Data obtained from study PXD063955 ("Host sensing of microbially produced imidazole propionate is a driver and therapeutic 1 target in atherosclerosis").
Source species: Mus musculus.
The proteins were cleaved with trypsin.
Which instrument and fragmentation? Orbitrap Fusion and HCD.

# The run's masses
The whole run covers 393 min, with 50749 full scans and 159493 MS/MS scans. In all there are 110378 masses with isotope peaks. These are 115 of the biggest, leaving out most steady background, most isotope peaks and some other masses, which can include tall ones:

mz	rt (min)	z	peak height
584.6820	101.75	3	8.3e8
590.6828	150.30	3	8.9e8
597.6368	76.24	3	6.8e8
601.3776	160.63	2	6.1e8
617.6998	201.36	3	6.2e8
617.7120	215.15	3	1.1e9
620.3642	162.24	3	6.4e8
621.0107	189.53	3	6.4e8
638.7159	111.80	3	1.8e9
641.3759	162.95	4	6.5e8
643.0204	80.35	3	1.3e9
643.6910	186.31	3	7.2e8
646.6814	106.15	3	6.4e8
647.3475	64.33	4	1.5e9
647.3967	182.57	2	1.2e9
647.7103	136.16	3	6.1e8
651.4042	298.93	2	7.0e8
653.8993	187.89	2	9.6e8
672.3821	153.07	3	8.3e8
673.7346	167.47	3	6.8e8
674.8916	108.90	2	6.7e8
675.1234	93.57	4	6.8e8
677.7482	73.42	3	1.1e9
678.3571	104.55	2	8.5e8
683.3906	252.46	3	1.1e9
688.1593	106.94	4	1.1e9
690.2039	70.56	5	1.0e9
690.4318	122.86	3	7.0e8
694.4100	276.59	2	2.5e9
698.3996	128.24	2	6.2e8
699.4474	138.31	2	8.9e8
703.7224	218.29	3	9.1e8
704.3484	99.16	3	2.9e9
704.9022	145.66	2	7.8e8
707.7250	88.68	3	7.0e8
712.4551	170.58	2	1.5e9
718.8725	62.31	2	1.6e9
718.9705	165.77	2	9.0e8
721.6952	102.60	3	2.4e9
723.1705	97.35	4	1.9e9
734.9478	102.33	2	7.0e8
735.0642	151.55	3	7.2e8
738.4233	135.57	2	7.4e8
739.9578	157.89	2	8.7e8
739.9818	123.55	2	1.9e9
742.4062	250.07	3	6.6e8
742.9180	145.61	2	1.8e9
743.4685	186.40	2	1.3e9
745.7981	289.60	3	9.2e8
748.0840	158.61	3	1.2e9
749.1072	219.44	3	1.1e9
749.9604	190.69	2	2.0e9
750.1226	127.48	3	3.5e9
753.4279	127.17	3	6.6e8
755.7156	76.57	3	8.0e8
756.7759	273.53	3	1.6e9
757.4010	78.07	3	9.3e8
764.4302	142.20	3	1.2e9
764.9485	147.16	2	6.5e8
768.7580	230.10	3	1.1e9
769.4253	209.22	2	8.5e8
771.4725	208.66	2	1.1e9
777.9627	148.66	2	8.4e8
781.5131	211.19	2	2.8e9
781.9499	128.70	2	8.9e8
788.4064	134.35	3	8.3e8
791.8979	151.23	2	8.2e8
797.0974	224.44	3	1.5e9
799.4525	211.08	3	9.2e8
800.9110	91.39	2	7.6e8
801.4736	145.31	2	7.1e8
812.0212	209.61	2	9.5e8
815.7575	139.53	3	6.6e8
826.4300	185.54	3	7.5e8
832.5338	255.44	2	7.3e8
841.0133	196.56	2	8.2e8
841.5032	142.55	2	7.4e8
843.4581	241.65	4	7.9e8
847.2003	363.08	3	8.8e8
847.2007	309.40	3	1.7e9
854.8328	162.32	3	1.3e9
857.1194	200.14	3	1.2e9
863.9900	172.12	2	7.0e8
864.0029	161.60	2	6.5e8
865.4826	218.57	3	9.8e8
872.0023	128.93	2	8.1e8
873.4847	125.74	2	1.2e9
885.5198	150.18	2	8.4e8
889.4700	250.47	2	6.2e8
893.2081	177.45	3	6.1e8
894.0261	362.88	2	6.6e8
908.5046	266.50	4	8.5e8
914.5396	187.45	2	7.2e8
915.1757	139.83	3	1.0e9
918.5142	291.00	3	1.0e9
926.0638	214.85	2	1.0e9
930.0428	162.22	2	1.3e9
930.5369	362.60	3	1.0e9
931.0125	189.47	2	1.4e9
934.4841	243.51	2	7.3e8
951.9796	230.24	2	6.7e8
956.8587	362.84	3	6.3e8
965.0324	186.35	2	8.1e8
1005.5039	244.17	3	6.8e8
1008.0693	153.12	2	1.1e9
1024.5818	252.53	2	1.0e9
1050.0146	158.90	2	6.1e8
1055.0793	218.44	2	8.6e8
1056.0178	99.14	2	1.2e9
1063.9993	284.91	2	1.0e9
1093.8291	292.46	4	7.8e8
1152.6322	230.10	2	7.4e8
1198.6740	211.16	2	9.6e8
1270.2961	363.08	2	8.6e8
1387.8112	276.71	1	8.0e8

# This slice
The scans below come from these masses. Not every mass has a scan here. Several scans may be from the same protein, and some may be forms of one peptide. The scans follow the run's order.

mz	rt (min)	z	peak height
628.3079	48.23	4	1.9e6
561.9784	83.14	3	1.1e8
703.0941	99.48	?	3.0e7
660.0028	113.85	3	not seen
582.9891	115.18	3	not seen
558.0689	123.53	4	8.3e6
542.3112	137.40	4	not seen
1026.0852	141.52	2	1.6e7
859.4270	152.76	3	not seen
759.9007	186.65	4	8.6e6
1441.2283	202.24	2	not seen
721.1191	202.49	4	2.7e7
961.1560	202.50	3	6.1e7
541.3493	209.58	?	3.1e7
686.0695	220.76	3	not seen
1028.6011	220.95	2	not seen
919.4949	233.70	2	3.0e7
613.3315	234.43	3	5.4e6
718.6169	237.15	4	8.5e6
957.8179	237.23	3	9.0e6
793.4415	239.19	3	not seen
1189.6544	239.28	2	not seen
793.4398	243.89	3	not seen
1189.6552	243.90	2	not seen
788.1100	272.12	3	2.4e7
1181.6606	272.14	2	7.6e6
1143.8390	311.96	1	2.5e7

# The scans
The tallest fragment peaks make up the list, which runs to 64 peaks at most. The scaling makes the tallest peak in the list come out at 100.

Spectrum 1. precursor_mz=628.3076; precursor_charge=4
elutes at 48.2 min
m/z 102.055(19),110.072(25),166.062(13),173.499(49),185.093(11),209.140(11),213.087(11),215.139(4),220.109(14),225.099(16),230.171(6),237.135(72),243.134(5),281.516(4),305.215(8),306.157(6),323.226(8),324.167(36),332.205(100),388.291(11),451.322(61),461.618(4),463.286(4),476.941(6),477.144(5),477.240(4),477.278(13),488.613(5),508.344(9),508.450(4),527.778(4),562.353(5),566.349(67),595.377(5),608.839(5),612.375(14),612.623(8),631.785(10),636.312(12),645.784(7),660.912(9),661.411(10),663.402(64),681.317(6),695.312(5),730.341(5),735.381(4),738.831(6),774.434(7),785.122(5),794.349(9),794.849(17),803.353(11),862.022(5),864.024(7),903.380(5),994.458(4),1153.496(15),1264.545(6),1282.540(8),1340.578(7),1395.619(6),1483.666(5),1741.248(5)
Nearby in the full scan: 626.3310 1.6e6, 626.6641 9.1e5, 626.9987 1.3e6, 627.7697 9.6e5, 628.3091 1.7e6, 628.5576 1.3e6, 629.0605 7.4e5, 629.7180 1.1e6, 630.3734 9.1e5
Interpreted peaks: 451.322 is y1, 566.349 is y2, 663.402 is y3, 332.205 is y3++, 237.135 is b2, 324.167 is b3, 636.312 is b7, 735.381 is b8, 1153.496 is b11, 645.784 is b12++, 695.312 is b13++, 738.831 is b14++, 803.353 is b15++, 774.434 is y4-H2O, 306.157 is b3-H2O, 794.349 is b15-H2O++, 209.140 is a2, 185.093 is SP internal, 213.087 is PD internal, 215.139 is EL-CO internal, 225.099 is HS internal, 243.134 is EL internal, 102.055 is imm. E, 110.072 is imm. H, 305.215 is intact tag, 794.849 is b15-H2O++ isotope
Rank 1: VHSPSGAVEEC(+57.02)HVSELEPDK(+304.21) (99%)

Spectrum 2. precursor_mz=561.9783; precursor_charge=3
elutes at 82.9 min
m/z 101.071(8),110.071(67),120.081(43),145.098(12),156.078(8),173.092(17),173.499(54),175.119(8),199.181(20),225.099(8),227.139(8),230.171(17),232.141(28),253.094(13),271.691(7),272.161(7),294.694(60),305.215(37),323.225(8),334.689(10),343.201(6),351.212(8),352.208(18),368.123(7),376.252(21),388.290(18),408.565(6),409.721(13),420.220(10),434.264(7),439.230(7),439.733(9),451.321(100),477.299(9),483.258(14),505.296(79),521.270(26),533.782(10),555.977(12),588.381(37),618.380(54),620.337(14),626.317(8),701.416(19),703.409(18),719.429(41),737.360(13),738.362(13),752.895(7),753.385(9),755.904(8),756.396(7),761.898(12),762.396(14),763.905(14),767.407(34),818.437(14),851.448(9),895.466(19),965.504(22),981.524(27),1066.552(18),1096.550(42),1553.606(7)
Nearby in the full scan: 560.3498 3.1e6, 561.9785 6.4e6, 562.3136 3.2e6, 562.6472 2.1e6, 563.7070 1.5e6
Interpreted peaks: 451.321 is y1, 588.381 is y2, 294.694 is y2++, 703.409 is y3, 352.208 is y3++, 818.437 is y4, 409.721 is y4++, 965.504 is y5, 483.258 is y5++, 1066.552 is y6, 533.782 is y6++, 376.252 is b1, 505.296 is b2, 618.380 is b3, 719.429 is b4, 981.524 is b6, 1096.550 is b7, 343.201 is y3-H2O++, 701.416 is b4-H2O, 477.299 is a2, 555.977 is parent-H2O+++, 225.099 is DH-CO internal, 253.094 is DH internal, 368.123 is DDH internal, 110.071 is imm. H, 120.081 is imm. F, 305.215 is intact tag
Rank 1: (+304.21)-AEITFDDHK(+304.21) (99%)

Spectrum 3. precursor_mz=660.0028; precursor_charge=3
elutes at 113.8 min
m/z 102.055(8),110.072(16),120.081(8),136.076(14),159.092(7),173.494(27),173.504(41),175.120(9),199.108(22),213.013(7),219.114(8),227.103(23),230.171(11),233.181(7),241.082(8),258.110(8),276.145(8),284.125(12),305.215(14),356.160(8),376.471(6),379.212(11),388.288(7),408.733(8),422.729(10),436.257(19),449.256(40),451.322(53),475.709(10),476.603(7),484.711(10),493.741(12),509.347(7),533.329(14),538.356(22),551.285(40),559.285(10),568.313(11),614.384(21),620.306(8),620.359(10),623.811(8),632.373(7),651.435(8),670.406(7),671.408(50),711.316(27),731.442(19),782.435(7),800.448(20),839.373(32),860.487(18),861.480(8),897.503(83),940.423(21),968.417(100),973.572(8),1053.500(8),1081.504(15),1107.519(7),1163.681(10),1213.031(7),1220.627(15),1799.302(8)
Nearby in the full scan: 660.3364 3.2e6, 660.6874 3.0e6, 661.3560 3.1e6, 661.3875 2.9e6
Interpreted peaks: 451.322 is y1, 614.384 is y2, 671.408 is y3, 800.448 is y4, 897.503 is y5, 449.256 is y5++, 436.257 is b1, 551.285 is b2, 711.316 is b3, 839.373 is b4, 968.417 is b5, 1081.504 is b6, 782.435 is y4-H2O, 940.423 is a5, 1053.500 is a6, 199.108 is PE-CO internal, 227.103 is PE internal, 258.110 is QE internal, 284.125 is PEG internal, 102.055 is imm. E, 136.076 is imm. Y, 305.215 is intact tag
Rank 1: (+304.21)-MDC(+57.02)QEIPEGYK(+304.21) (99%)

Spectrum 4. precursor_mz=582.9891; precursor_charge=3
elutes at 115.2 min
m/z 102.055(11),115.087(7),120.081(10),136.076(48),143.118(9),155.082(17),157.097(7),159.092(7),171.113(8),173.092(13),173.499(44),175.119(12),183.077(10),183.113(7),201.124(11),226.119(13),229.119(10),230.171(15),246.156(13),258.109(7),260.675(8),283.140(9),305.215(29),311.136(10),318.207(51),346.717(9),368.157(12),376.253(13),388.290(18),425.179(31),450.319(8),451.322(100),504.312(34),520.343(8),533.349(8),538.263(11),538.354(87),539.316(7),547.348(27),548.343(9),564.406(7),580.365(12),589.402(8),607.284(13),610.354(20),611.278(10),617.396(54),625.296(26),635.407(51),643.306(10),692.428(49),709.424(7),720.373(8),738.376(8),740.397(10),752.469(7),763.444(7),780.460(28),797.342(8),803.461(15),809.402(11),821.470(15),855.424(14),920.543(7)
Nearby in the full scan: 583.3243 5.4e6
Interpreted peaks: 451.322 is y1, 538.354 is y2, 635.407 is y3, 318.207 is y3++, 692.428 is y4, 346.717 is y4++, 821.470 is y5, 920.543 is y6, 258.109 is b3, 643.306 is b8, 520.343 is y2-H2O, 260.675 is y2-H2O++, 617.396 is y3-H2O, 803.461 is y5-H2O, 183.077 is b2-H2O, 311.136 is b4-H2O, 368.157 is b5-H2O, 425.179 is b6-H2O, 538.263 is b7-H2O, 625.296 is b8-H2O, 738.376 is b9-H2O, 102.055 is a1, 173.092 is a2, 143.118 is GL-CO internal, 155.082 is GP internal, 171.113 is GL internal, 183.113 is LS-H2O internal, 201.124 is LS internal, 229.119 is VE internal, 305.215 is intact tag
Rank 1: EAGAGGLSIAVEGPSK(+304.21) (99%)

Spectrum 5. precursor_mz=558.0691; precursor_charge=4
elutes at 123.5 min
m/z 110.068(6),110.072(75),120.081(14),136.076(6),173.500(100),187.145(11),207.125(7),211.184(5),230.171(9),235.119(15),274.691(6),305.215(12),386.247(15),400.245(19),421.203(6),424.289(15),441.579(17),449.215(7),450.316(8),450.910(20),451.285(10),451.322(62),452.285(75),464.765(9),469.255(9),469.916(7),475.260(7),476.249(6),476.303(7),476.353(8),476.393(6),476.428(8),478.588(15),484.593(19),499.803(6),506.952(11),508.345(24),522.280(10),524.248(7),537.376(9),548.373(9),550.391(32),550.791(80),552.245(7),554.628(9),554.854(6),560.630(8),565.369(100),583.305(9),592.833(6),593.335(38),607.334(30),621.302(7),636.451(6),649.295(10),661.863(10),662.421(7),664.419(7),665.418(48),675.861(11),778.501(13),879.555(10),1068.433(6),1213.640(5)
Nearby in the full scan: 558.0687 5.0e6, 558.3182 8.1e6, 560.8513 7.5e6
Interpreted peaks: 451.322 is y1, 550.391 is y2, 665.418 is y3, 778.501 is y4, 879.555 is y5, 593.335 is y13+++, 452.285 is b1, 565.369 is b2, 662.421 is b3, 400.245 is b4++, 464.765 is b5++, 522.280 is b6++, 550.791 is b7++, 607.334 is b8++, 675.861 is b9++, 450.910 is b9+++, 484.593 is b10+++, 560.630 is b12+++, 499.803 is y6-H2O++, 424.289 is a1, 537.376 is a2, 207.125 is PH-CO internal, 235.119 is PH internal, 649.295 is PHEN(+0.98)GI internal, 110.072 is imm. H, 120.081 is imm. F, 305.215 is intact tag
Rank 1: (+304.21)-FIPHEN(+0.98)GIHTIDVK(+304.21) (98%)

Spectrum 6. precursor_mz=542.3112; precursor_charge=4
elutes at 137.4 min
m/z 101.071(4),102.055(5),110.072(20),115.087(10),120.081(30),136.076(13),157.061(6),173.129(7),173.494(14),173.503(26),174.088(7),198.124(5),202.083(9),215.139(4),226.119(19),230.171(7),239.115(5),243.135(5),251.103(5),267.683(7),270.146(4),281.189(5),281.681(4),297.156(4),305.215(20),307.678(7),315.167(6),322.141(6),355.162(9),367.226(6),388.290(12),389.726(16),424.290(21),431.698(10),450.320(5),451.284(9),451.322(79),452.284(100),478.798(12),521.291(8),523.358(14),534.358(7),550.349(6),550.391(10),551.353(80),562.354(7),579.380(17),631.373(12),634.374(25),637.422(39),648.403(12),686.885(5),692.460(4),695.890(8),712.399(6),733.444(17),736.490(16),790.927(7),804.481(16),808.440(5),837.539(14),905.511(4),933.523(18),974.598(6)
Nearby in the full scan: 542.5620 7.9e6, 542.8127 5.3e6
Interpreted peaks: 451.322 is y1, 550.391 is y2, 637.422 is y3, 736.490 is y4, 837.539 is y5, 974.598 is y6, 631.373 is y9++, 695.890 is y10++, 808.440 is y12++, 452.284 is b1, 551.353 is b2, 648.403 is b3, 905.511 is b5, 478.798 is y6-H2O++, 686.885 is y10-H2O++, 424.290 is a1, 523.358 is a2, 198.124 is PQ-CO internal, 226.119 is PQ internal, 239.115 is HT internal, 355.162 is PQE internal, 101.071 is imm. Q, 102.055 is imm. E, 110.072 is imm. H, 120.081 is imm. F, 305.215 is intact tag
Rank 1: (+304.21)-FVPQEMGVHTVSVK(+304.21) (99%)

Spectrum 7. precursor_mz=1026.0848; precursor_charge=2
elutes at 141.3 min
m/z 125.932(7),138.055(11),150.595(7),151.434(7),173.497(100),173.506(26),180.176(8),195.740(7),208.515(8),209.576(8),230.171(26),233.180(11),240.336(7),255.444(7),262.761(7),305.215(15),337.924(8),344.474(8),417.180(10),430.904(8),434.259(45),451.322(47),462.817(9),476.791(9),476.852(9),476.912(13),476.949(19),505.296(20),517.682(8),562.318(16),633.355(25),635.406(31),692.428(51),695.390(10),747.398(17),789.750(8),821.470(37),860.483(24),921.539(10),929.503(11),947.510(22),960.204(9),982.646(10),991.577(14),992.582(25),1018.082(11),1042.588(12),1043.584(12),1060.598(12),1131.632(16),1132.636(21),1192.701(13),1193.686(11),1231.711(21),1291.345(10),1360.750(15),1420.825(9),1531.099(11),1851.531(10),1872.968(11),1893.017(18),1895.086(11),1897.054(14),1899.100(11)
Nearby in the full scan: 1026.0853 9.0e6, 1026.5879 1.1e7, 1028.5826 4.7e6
Relative to scan 4, the neutral mass is about 304.21 Da heavier. Shared peaks include scan 4's y1, y3, y4 and y5. Shifted by that mass: that scan's b3 to 562.318, b8 to 947.510.
Interpreted peaks: 451.322 is y1, 635.406 is y3, 692.428 is y4, 821.470 is y5, 991.577 is y7, 434.259 is b1, 505.296 is b2, 562.318 is b3, 633.355 is b4, 747.398 is b6, 860.483 is b7, 947.510 is b8, 1060.598 is b9, 1131.632 is b10, 929.503 is b8-H2O, 1042.588 is b9-H2O, 305.215 is intact tag, 1043.584 is b9-H2O isotope, 1132.636 is b10 isotope
Rank 1: (+304.21)-EAGAGGLSIAVEGPSK(+304.21) (99%)

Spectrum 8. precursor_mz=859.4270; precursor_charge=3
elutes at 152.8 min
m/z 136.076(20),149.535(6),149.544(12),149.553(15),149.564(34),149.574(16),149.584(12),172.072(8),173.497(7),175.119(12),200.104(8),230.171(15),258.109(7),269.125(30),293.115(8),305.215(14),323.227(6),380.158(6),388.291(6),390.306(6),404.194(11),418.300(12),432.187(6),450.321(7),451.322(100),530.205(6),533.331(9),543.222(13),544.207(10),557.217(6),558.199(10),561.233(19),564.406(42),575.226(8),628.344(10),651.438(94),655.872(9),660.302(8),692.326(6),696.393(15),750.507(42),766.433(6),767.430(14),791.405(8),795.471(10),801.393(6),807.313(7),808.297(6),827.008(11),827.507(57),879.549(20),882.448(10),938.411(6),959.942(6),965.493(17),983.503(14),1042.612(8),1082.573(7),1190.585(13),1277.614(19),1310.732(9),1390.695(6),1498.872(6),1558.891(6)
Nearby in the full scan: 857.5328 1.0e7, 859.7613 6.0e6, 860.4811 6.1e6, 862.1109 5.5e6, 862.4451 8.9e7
Interpreted peaks: 451.322 is y1, 564.406 is y2, 651.438 is y3, 750.507 is y4, 879.549 is y5, 1042.612 is y6, 1310.732 is y9, 655.872 is y9++, 172.072 is b2, 575.226 is b6, 938.411 is b9, 557.217 is b6-H2O, 558.199 is b6-NH3, 807.313 is b8-H2O, 808.297 is b8-NH3, 200.104 is AQ internal, 258.109 is QE internal, 269.125 is PGN internal, 293.115 is YE internal, 432.187 is PGNY internal, 561.233 is PGNYE internal, 660.302 is PGNYEV internal, 136.076 is imm. Y, 305.215 is intact tag
Rank 1: NGSC(+57.02)GVSYIAQEPGNYEVSIK(+304.21) (99%)

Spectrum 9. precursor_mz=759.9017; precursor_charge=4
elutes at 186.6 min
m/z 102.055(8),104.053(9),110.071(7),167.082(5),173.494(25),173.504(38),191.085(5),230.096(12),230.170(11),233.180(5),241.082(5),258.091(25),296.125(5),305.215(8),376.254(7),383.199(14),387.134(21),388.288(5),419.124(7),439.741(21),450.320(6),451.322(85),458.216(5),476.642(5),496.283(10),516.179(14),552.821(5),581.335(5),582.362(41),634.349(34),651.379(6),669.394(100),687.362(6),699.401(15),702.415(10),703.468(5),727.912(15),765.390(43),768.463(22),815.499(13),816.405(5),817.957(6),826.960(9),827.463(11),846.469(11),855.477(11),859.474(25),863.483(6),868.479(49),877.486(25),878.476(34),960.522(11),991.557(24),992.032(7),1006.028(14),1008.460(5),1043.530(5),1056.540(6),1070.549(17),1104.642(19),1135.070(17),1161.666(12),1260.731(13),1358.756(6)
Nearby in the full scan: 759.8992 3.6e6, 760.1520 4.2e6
Interpreted peaks: 451.322 is y1, 582.362 is y2, 669.394 is y3, 768.463 is y4, 376.254 is b1, 634.349 is b4, 765.390 is b5, 878.476 is b6, 991.557 is b7, 1104.642 is b8, 1161.666 is b9, 1260.731 is b10, 699.401 is b11++, 727.912 is b12++, 826.960 is b14++, 877.486 is b15++, 1006.028 is b17++, 1070.549 is b18++, 1135.070 is b19++, 651.379 is y3-H2O, 817.957 is b14-H2O++, 868.479 is b15-H2O++, 230.096 is PC(+57.02)-CO internal, 258.091 is PC(+57.02) internal, 387.134 is PC(+57.02)E internal, 419.124 is C(+57.02)EE internal, 516.179 is PC(+57.02)EE internal, 102.055 is imm. E, 104.053 is imm. M, 110.071 is imm. H, 305.215 is intact tag, 827.463 is b14++ isotope
Rank 1: (+304.21)-AGSNMLLIGVHGPTTPC(+57.02)EEVSMK(+304.21) (99%)

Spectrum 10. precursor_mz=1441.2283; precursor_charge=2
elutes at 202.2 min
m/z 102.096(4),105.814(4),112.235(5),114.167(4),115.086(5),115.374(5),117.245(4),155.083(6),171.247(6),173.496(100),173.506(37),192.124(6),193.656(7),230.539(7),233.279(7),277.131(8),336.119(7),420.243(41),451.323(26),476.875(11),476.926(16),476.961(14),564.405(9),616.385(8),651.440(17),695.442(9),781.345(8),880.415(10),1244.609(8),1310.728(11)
Relative to scan 8, the neutral mass is about 305.18 Da heavier. The peaks in common include that scan's y1, y2, y3 and y9. Shifted by that mass: that scan's b6 to 880.415.
Interpreted peaks: 451.323 is y1, 564.405 is y2, 651.440 is y3, 1310.728 is y9, 420.243 is b1, 781.345 is b5, 880.415 is b6
Rank 1: (+304.21)-N(+0.98)GSC(+57.02)GVSYIAQEPGNYEVSIK(+304.21) (90%)

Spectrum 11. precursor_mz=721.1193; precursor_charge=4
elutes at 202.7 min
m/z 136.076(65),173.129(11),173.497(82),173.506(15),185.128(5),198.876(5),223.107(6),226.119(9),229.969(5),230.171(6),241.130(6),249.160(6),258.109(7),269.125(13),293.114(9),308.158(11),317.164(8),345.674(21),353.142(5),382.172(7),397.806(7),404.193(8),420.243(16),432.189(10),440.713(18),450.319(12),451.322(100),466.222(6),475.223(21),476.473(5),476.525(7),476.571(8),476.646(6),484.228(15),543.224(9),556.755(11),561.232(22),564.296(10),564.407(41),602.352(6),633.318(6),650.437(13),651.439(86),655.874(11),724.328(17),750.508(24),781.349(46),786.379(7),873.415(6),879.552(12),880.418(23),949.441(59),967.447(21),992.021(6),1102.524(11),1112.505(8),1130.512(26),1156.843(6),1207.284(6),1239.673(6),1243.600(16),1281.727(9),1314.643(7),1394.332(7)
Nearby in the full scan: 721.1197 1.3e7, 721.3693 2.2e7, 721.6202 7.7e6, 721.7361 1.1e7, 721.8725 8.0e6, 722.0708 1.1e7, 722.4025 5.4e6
Same neutral mass as scan 10, at another charge and at about the same time. Shared peaks include scan 10's b1, b5, b6, y1, y2 and y3.
Interpreted peaks: 451.322 is y1, 564.407 is y2, 651.439 is y3, 750.508 is y4, 879.552 is y5, 655.874 is y9++, 420.243 is b1, 564.296 is b3, 724.328 is b4, 781.349 is b5, 880.418 is b6, 967.447 is b7, 1130.512 is b8, 1243.600 is b9, 1314.643 is b10, 949.441 is b7-H2O, 1112.505 is b8-H2O, 1102.524 is a8, 185.128 is IA internal, 258.109 is QE internal, 269.125 is PGN internal, 293.114 is YE internal, 432.189 is PGNY internal, 561.232 is PGNYE internal, 136.076 is imm. Y
Rank 1: (+304.21)-N(+0.98)GSC(+57.02)GVSYIAQEPGNYEVSIK(+304.21) (99%)

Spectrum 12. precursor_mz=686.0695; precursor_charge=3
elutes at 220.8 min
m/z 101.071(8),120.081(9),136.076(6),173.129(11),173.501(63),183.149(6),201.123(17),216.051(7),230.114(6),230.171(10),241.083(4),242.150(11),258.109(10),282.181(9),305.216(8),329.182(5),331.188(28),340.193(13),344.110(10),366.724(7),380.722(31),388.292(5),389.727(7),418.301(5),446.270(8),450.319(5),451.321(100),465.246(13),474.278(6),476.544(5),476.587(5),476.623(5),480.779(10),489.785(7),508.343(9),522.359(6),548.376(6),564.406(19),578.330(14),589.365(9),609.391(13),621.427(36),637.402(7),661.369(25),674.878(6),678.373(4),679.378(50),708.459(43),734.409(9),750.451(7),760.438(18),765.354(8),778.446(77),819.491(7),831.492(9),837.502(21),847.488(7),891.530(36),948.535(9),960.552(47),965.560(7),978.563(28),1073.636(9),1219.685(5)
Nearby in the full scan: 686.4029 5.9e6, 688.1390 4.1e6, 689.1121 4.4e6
Interpreted peaks: 451.321 is y1, 564.406 is y2, 621.427 is y3, 708.459 is y4, 837.502 is y5, 965.560 is y6, 465.246 is b1, 578.330 is b2, 679.378 is b3, 778.446 is b4, 891.530 is b5, 978.563 is b6, 819.491 is y5-H2O, 948.535 is y6-NH3, 474.278 is y6-H2O++, 661.369 is b3-H2O, 760.438 is b4-H2O, 960.552 is b6-H2O, 1073.636 is b7-H2O, 750.451 is a4, 173.129 is TV-CO internal, 201.123 is TV internal, 230.114 is QE-CO internal, 242.150 is LQ internal, 258.109 is QE internal, 329.182 is SLQ internal, 101.071 is imm. Q, 305.216 is intact tag
Rank 1: (+304.21)-C(+57.02)LTVLSLQESGLK(+304.21) (99%)

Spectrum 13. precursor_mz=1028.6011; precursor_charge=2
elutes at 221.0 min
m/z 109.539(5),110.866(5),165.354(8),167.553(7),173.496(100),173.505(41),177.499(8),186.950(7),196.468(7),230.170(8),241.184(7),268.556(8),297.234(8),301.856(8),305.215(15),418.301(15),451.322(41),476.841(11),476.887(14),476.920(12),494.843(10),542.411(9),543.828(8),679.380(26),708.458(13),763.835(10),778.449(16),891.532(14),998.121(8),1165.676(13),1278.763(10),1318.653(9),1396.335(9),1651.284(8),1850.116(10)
The same neutral mass as scan 12, at another charge and at about the same time. Shared peaks include that scan's b3, b4, b5, y1 and y4.
Interpreted peaks: 451.322 is y1, 708.458 is y4, 1165.676 is y8, 1278.763 is y9, 679.380 is b3, 778.449 is b4, 891.532 is b5, 305.215 is intact tag
Rank 1: (+304.21)-C(+57.02)LTVLSLQESGLK(+304.21) (85%); other (15%)

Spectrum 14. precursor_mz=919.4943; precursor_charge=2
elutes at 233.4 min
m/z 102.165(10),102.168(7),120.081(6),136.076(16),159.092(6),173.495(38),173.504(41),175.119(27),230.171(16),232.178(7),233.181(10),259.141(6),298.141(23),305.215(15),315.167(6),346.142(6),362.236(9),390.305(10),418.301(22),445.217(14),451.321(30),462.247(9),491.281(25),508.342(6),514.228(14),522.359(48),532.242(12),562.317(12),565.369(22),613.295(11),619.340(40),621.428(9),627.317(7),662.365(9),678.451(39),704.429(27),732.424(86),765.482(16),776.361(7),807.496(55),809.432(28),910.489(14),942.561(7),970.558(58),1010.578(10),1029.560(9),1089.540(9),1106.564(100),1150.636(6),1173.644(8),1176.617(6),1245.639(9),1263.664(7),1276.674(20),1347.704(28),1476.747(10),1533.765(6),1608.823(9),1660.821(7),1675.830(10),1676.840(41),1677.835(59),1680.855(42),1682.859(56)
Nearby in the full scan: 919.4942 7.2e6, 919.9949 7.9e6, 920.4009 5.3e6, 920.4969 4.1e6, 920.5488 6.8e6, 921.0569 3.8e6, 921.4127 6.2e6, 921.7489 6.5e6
Interpreted peaks: 175.119 is y1, 462.247 is y3, 662.365 is y5, 809.432 is y6, 1106.564 is y9, 1276.674 is y11, 1347.704 is y12, 1476.747 is y13, 362.236 is b1, 491.281 is b2, 562.317 is b3, 619.340 is b4, 732.424 is b5, 1029.560 is b8, 1176.617 is b9, 1263.664 is b10, 259.141 is y2-NH3, 445.217 is y3-NH3, 1089.540 is y9-NH3, 1245.639 is b10-H2O, 704.429 is a5, 910.489 is parent-H2O++, 298.141 is PAE internal, 532.242 is PAEFS internal, 120.081 is imm. F, 159.092 is imm. W, 305.215 is intact tag
Rank 1: (+304.21)-GEAGIPAEFSIWTR (99%)

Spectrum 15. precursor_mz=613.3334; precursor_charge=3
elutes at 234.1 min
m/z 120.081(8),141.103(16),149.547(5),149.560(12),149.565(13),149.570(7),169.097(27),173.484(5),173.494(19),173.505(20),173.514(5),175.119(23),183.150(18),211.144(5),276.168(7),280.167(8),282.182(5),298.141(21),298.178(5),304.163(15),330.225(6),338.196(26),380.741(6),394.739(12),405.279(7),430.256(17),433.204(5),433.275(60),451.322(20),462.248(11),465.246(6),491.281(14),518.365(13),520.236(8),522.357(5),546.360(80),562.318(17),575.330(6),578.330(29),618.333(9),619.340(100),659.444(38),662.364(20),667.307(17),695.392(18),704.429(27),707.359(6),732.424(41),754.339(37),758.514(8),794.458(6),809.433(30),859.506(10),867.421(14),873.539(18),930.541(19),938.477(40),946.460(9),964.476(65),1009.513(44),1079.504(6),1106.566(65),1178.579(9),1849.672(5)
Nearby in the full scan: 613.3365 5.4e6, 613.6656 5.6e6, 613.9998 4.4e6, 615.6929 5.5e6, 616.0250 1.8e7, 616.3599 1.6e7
Same neutral mass as scan 14, at another charge. Shared peaks include scan 14's b3, b4, b5, y1, y3, y5, y6 and y9.
Interpreted peaks: 175.119 is y1, 276.168 is y2, 462.248 is y3, 575.330 is y4, 662.364 is y5, 809.433 is y6, 938.477 is y7, 1009.513 is y8, 1106.566 is y9, 491.281 is b2, 562.318 is b3, 619.340 is b4, 732.424 is b5, 704.429 is a5, 282.182 is IPA internal, 298.141 is PAE internal, 120.081 is imm. F
Rank 1: (+304.21)-GEAGIPAEFSIWTR (99%)
Probably co-isolated: (+304.21)-QIIVDPLSFSEER (3+, m/z 613.00): 304.163 is y2, 433.204 is y3, 520.236 is y4, 546.360 is b2, 659.444 is b3, 667.307 is y5, 754.339 is y6, 758.514 is b4, 867.421 is y7, 873.539 is b5, 964.476 is y8, 1079.504 is y9, 1178.579 is y10

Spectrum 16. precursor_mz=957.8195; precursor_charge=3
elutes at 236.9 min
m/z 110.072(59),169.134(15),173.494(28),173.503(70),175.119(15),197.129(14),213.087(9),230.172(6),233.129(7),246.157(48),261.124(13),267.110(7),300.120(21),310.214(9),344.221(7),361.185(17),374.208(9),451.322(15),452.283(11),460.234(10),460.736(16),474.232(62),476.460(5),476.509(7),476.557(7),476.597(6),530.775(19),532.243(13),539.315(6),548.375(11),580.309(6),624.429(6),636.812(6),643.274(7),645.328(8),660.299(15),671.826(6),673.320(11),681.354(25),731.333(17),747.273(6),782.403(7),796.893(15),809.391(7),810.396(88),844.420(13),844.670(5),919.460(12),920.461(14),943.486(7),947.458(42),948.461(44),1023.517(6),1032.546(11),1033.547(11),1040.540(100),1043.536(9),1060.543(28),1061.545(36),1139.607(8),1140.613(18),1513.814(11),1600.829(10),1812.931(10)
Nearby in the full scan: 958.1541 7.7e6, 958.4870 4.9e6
Interpreted peaks: 175.119 is y1, 246.157 is y2, 361.185 is y3, 660.299 is y6, 731.333 is y7, 844.420 is y8, 943.486 is y9, 1040.540 is y10, 1139.607 is y11, 452.283 is b1, 681.354 is b3, 810.396 is b4, 947.458 is b5, 474.232 is b5++, 1060.543 is b6, 530.775 is b6++, 636.812 is b8++, 643.274 is y6-NH3, 1023.517 is y10-NH3, 782.403 is a4, 919.460 is a5, 1032.546 is a6, 169.134 is VP-CO internal, 197.129 is VP internal, 213.087 is PD internal, 233.129 is PY-CO internal, 261.124 is PY internal, 267.110 is EH internal, 300.120 is PDS internal, 310.214 is LVP internal, 374.208 is PYL internal, 673.320 is PDSPYL internal, 110.072 is imm. H, 920.461 is a5 isotope, 948.461 is b5 isotope, 1033.547 is a6 isotope, 1061.545 is b6 isotope
Rank 1: (+304.21)-FNDEHIPDSPYLVPVIAPSDDAR (99%)

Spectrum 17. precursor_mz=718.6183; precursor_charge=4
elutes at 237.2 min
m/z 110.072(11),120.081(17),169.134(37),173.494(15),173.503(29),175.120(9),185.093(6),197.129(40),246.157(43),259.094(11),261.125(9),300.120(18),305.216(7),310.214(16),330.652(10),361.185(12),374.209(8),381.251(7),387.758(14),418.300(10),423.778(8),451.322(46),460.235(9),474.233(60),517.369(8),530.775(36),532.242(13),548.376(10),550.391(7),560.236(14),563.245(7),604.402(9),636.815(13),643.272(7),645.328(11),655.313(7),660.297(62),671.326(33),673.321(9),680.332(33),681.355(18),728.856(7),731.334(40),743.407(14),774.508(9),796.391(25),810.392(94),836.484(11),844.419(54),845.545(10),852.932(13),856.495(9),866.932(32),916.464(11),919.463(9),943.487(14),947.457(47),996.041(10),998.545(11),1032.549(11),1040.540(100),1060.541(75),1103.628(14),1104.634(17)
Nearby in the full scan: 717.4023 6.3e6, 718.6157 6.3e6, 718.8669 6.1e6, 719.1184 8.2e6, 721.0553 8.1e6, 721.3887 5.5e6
The same neutral mass as scan 16, at another charge and at about the same time. The peaks in common include that scan's y1, y2, y3, y6, y7, y8, y9 and y10.
Interpreted peaks: 175.120 is y1, 246.157 is y2, 361.185 is y3, 563.245 is y5, 660.297 is y6, 330.652 is y6++, 731.334 is y7, 844.419 is y8, 943.487 is y9, 1040.540 is y10, 681.355 is b3, 810.392 is b4, 947.457 is b5, 474.233 is b5++, 1060.541 is b6, 530.775 is b6++, 636.815 is b8++, 680.332 is b9++, 728.856 is b10++, 866.932 is b12++, 916.464 is b13++, 643.272 is y6-NH3, 671.326 is b9-H2O++, 919.463 is a5, 1032.549 is a6, 169.134 is VP-CO internal, 185.093 is SP internal, 197.129 is VP internal, 261.125 is PY internal, 300.120 is PDS internal, 310.214 is LVP internal, 374.209 is PYL internal, 381.251 is PVIA internal, 560.236 is PDSPY internal, 673.321 is PDSPYL internal, 110.072 is imm. H, 120.081 is imm. F, 305.216 is intact tag
Rank 1: (+304.21)-FNDEHIPDSPYLVPVIAPSDDAR (99%)

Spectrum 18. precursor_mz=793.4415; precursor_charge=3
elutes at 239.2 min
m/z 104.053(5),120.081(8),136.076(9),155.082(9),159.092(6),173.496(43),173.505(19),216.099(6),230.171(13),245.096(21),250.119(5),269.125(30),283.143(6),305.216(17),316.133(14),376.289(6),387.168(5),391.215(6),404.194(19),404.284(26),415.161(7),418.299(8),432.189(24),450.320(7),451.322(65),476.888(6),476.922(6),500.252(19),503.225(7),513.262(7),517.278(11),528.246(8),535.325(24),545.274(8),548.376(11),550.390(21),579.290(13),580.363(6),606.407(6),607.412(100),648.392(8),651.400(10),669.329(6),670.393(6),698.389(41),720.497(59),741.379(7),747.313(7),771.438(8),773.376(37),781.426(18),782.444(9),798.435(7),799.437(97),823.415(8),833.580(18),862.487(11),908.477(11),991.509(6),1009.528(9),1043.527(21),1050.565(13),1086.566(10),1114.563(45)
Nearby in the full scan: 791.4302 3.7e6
Interpreted peaks: 451.322 is y1, 550.390 is y2, 607.412 is y3, 720.497 is y4, 833.580 is y5, 404.284 is b1, 535.325 is b2, 698.389 is b3, 799.437 is b4, 1043.527 is b6, 1114.563 is b7, 781.426 is b4-H2O, 1050.565 is b7-CH4SO, 376.289 is a1, 670.393 is a3, 771.438 is a4, 1086.566 is a7, 155.082 is PG internal, 245.096 is PM(+15.99) internal, 269.125 is PGN internal, 316.133 is PM(+15.99)A internal, 432.189 is PGNY internal, 545.274 is PGNYL internal, 104.053 is imm. M, 136.076 is imm. Y, 305.216 is intact tag
Rank 1: (+304.21)-VMYTPM(+15.99)APGNYLIGVK(+304.21) (99%)

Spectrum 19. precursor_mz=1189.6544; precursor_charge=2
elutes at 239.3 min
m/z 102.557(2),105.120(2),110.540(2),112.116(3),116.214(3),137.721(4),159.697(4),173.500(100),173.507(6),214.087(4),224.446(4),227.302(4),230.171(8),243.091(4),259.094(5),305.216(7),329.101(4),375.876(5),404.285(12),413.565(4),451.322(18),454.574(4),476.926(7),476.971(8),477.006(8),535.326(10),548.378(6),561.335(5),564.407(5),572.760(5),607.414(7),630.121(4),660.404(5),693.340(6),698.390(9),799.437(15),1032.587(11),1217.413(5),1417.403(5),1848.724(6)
The same neutral mass as scan 18, in a different charge state and at about the same time. The peaks in common include scan 18's b1, b2, b3, b4, y1 and y3.
Interpreted peaks: 451.322 is y1, 607.414 is y3, 404.285 is b1, 535.326 is b2, 698.390 is b3, 799.437 is b4, 305.216 is intact tag
Rank 1: (+304.21)-VMYTPM(+15.99)APGNYLIGVK(+304.21) (90%)

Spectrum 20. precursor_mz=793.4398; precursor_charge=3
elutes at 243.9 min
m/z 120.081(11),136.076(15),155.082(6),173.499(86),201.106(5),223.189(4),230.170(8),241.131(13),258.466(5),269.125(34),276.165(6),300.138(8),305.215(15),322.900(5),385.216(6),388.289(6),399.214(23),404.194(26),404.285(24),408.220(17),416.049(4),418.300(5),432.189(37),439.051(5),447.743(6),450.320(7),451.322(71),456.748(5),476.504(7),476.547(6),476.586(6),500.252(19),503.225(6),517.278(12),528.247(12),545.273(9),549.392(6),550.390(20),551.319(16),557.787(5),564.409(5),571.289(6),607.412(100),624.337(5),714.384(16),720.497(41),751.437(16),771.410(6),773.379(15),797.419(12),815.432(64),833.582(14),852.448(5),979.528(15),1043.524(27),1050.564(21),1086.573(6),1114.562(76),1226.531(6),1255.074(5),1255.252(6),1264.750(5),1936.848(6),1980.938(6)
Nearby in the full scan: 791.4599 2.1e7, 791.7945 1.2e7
Same neutral mass as scan 19, in a different charge state, but 5 min later. A modification may sit on another residue here, which would move the fragments between the two sites. Recurring here: that scan's b1, y1 and y3.
Interpreted peaks: 451.322 is y1, 550.390 is y2, 607.412 is y3, 720.497 is y4, 833.582 is y5, 404.285 is b1, 551.319 is b2, 714.384 is b3, 815.432 is b4, 1043.524 is b6, 1114.562 is b7, 751.437 is b4-CH4SO, 797.419 is b4-H2O, 979.528 is b6-CH4SO, 1050.564 is b7-CH4SO, 1086.573 is a7, 155.082 is PG internal, 269.125 is PGN internal, 300.138 is PMA internal, 432.189 is PGNY internal, 545.273 is PGNYL internal, 136.076 is imm. Y, 305.215 is intact tag
Rank 1: (+304.21)-VM(+15.99)YTPMAPGNYLIGVK(+304.21) (99%)

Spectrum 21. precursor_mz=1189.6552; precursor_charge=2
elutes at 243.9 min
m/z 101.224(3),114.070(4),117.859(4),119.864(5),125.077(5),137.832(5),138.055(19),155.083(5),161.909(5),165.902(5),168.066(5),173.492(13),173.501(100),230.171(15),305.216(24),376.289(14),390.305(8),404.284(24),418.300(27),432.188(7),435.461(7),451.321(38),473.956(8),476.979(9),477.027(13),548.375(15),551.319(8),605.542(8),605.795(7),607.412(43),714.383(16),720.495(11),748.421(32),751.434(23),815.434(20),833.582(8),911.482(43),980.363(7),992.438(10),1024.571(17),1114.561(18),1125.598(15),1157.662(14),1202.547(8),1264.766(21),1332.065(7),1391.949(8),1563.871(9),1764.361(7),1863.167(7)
Same precursor as scan 19, but 5 min later. A modification may sit on another residue here, which would move the fragments between the two sites. Shared peaks include that scan's b1, y1 and y3.
Interpreted peaks: 451.321 is y1, 607.412 is y3, 720.495 is y4, 833.582 is y5, 1264.766 is y9, 404.284 is b1, 551.319 is b2, 714.383 is b3, 815.434 is b4, 1114.561 is b7, 751.434 is b4-CH4SO, 376.289 is a1, 1157.662 is parent-CH4SO++, 432.188 is PGNY internal, 305.216 is intact tag
Rank 1: (+304.21)-VM(+15.99)YTPMAPGNYLIGVK(+304.21) (99%)

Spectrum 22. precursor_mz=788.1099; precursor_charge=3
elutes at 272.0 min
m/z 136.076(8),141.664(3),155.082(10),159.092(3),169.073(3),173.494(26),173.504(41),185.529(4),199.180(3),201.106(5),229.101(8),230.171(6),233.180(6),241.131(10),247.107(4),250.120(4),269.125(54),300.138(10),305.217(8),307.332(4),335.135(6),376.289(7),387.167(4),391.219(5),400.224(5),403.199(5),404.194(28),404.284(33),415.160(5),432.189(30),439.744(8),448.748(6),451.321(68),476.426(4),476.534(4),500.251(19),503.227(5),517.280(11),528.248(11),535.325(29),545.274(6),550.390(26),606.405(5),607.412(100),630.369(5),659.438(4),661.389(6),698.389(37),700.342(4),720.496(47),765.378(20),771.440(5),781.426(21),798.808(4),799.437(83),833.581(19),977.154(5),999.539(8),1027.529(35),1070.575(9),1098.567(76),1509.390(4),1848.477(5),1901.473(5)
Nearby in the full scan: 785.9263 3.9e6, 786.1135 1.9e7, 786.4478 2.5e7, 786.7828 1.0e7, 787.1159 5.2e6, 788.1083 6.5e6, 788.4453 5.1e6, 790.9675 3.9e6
Compared with scan 19, this peptide measures about 15.99 Da lighter. Recurring here: scan 19's b1, b2, b3, b4, y1 and y3.
Interpreted peaks: 451.321 is y1, 550.390 is y2, 607.412 is y3, 720.496 is y4, 833.581 is y5, 404.284 is b1, 535.325 is b2, 698.389 is b3, 799.437 is b4, 1027.529 is b6, 1098.567 is b7, 781.426 is b4-H2O, 376.289 is a1, 771.440 is a4, 999.539 is a6, 1070.575 is a7, 155.082 is PG internal, 201.106 is PM-CO internal, 229.101 is PM internal, 269.125 is PGN internal, 300.138 is PMA internal, 335.135 is GNY internal, 432.189 is PGNY internal, 545.274 is PGNYL internal, 136.076 is imm. Y, 305.217 is intact tag
Rank 1: (+304.21)-VMYTPMAPGNYLIGVK(+304.21) (99%)

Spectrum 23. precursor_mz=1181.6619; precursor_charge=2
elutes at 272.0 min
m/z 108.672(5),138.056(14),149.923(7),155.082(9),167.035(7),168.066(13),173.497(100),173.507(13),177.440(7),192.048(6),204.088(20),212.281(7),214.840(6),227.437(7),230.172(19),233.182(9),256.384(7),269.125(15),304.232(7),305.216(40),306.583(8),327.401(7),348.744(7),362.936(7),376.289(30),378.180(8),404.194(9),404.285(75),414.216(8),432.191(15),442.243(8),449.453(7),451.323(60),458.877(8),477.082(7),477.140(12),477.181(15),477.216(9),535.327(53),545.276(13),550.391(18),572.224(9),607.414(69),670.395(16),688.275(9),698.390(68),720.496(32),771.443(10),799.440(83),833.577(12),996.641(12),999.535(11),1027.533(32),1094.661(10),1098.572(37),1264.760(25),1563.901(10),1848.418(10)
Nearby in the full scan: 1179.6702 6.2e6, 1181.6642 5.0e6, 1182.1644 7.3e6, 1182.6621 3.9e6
The same neutral mass as scan 22, at another charge and at about the same time. The peaks in common include that scan's b4, b6, b7, y1, y2, y3, y4 and y5.
Interpreted peaks: 451.323 is y1, 550.391 is y2, 607.414 is y3, 720.496 is y4, 833.577 is y5, 996.641 is y6, 1264.760 is y9, 1563.901 is y12, 404.285 is b1, 535.327 is b2, 698.390 is b3, 799.440 is b4, 1027.533 is b6, 1098.572 is b7, 376.289 is a1, 670.395 is a3, 771.443 is a4, 999.535 is a6, 155.082 is PG internal, 269.125 is PGN internal, 432.191 is PGNY internal, 545.276 is PGNYL internal, 305.216 is intact tag
Rank 1: (+304.21)-VMYTPMAPGNYLIGVK(+304.21) (99%)

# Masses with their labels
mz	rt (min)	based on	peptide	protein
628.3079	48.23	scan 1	VHSPSGAVEEC(+57.02)HVSELEPDK(+304.21)	Flnb
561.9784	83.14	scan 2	(+304.21)-AEITFDDHK(+304.21)	Flnb
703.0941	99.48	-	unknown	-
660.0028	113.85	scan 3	(+304.21)-MDC(+57.02)QEIPEGYK(+304.21)	Flnb
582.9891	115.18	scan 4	EAGAGGLSIAVEGPSK(+304.21)	Flnb (or a close relative)
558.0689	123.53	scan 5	(+304.21)-FIPHEN(+0.98)GIHTIDVK(+304.21)	Flnb
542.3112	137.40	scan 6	(+304.21)-FVPQEMGVHTVSVK(+304.21)	Flnb
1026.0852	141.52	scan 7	(+304.21)-EAGAGGLSIAVEGPSK(+304.21)	Flnb (or a close relative)
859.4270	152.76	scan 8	NGSC(+57.02)GVSYIAQEPGNYEVSIK(+304.21)	Flnb
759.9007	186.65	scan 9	(+304.21)-AGSNMLLIGVHGPTTPC(+57.02)EEVSMK(+304.21)	Flnb
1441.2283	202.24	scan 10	(+304.21)-N(+0.98)GSC(+57.02)GVSYIAQEPGNYEVSIK(+304.21)	Flnb
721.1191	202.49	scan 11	(+304.21)-N(+0.98)GSC(+57.02)GVSYIAQEPGNYEVSIK(+304.21)	Flnb
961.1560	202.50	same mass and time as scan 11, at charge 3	(+304.21)-N(+0.98)GSC(+57.02)GVSYIAQEPGNYEVSIK(+304.21)	Flnb
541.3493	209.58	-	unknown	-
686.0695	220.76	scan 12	(+304.21)-C(+57.02)LTVLSLQESGLK(+304.21)	Flnb
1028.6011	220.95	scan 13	(+304.21)-C(+57.02)LTVLSLQESGLK(+304.21)	Flnb
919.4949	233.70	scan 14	(+304.21)-GEAGIPAEFSIWTR	Flnb
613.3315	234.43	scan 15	(+304.21)-GEAGIPAEFSIWTR	Flnb
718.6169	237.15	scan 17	(+304.21)-FNDEHIPDSPYLVPVIAPSDDAR	Flnb
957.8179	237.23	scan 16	(+304.21)-FNDEHIPDSPYLVPVIAPSDDAR	Flnb
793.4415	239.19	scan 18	(+304.21)-VMYTPM(+15.99)APGNYLIGVK(+304.21)	Flnb
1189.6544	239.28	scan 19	(+304.21)-VMYTPM(+15.99)APGNYLIGVK(+304.21)	Flnb
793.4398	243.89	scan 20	(+304.21)-VM(+15.99)YTPMAPGNYLIGVK(+304.21)	Flnb
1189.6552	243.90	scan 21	(+304.21)-VM(+15.99)YTPMAPGNYLIGVK(+304.21)	Flnb
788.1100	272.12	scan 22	(+304.21)-VMYTPMAPGNYLIGVK(+304.21)	Flnb
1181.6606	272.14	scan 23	(+304.21)-VMYTPMAPGNYLIGVK(+304.21)	Flnb
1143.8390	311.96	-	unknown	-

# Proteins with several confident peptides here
- Scans 1, 2, 3, 4, 5, 6, 7, 8, 9, 10, 11, 12, 13, 14, 15, 16, 17, 18, 19, 20, 21, 22 and 23: 12 peptides of Filamin-B (Flnb, Q80X90). These scans cover residues 2157-2170, 2206-2301, 2323-2342, 2347-2360, 2429-2455 and 2540-2562 of its 2602 residues. 1 of the peptides could also come from a close relative.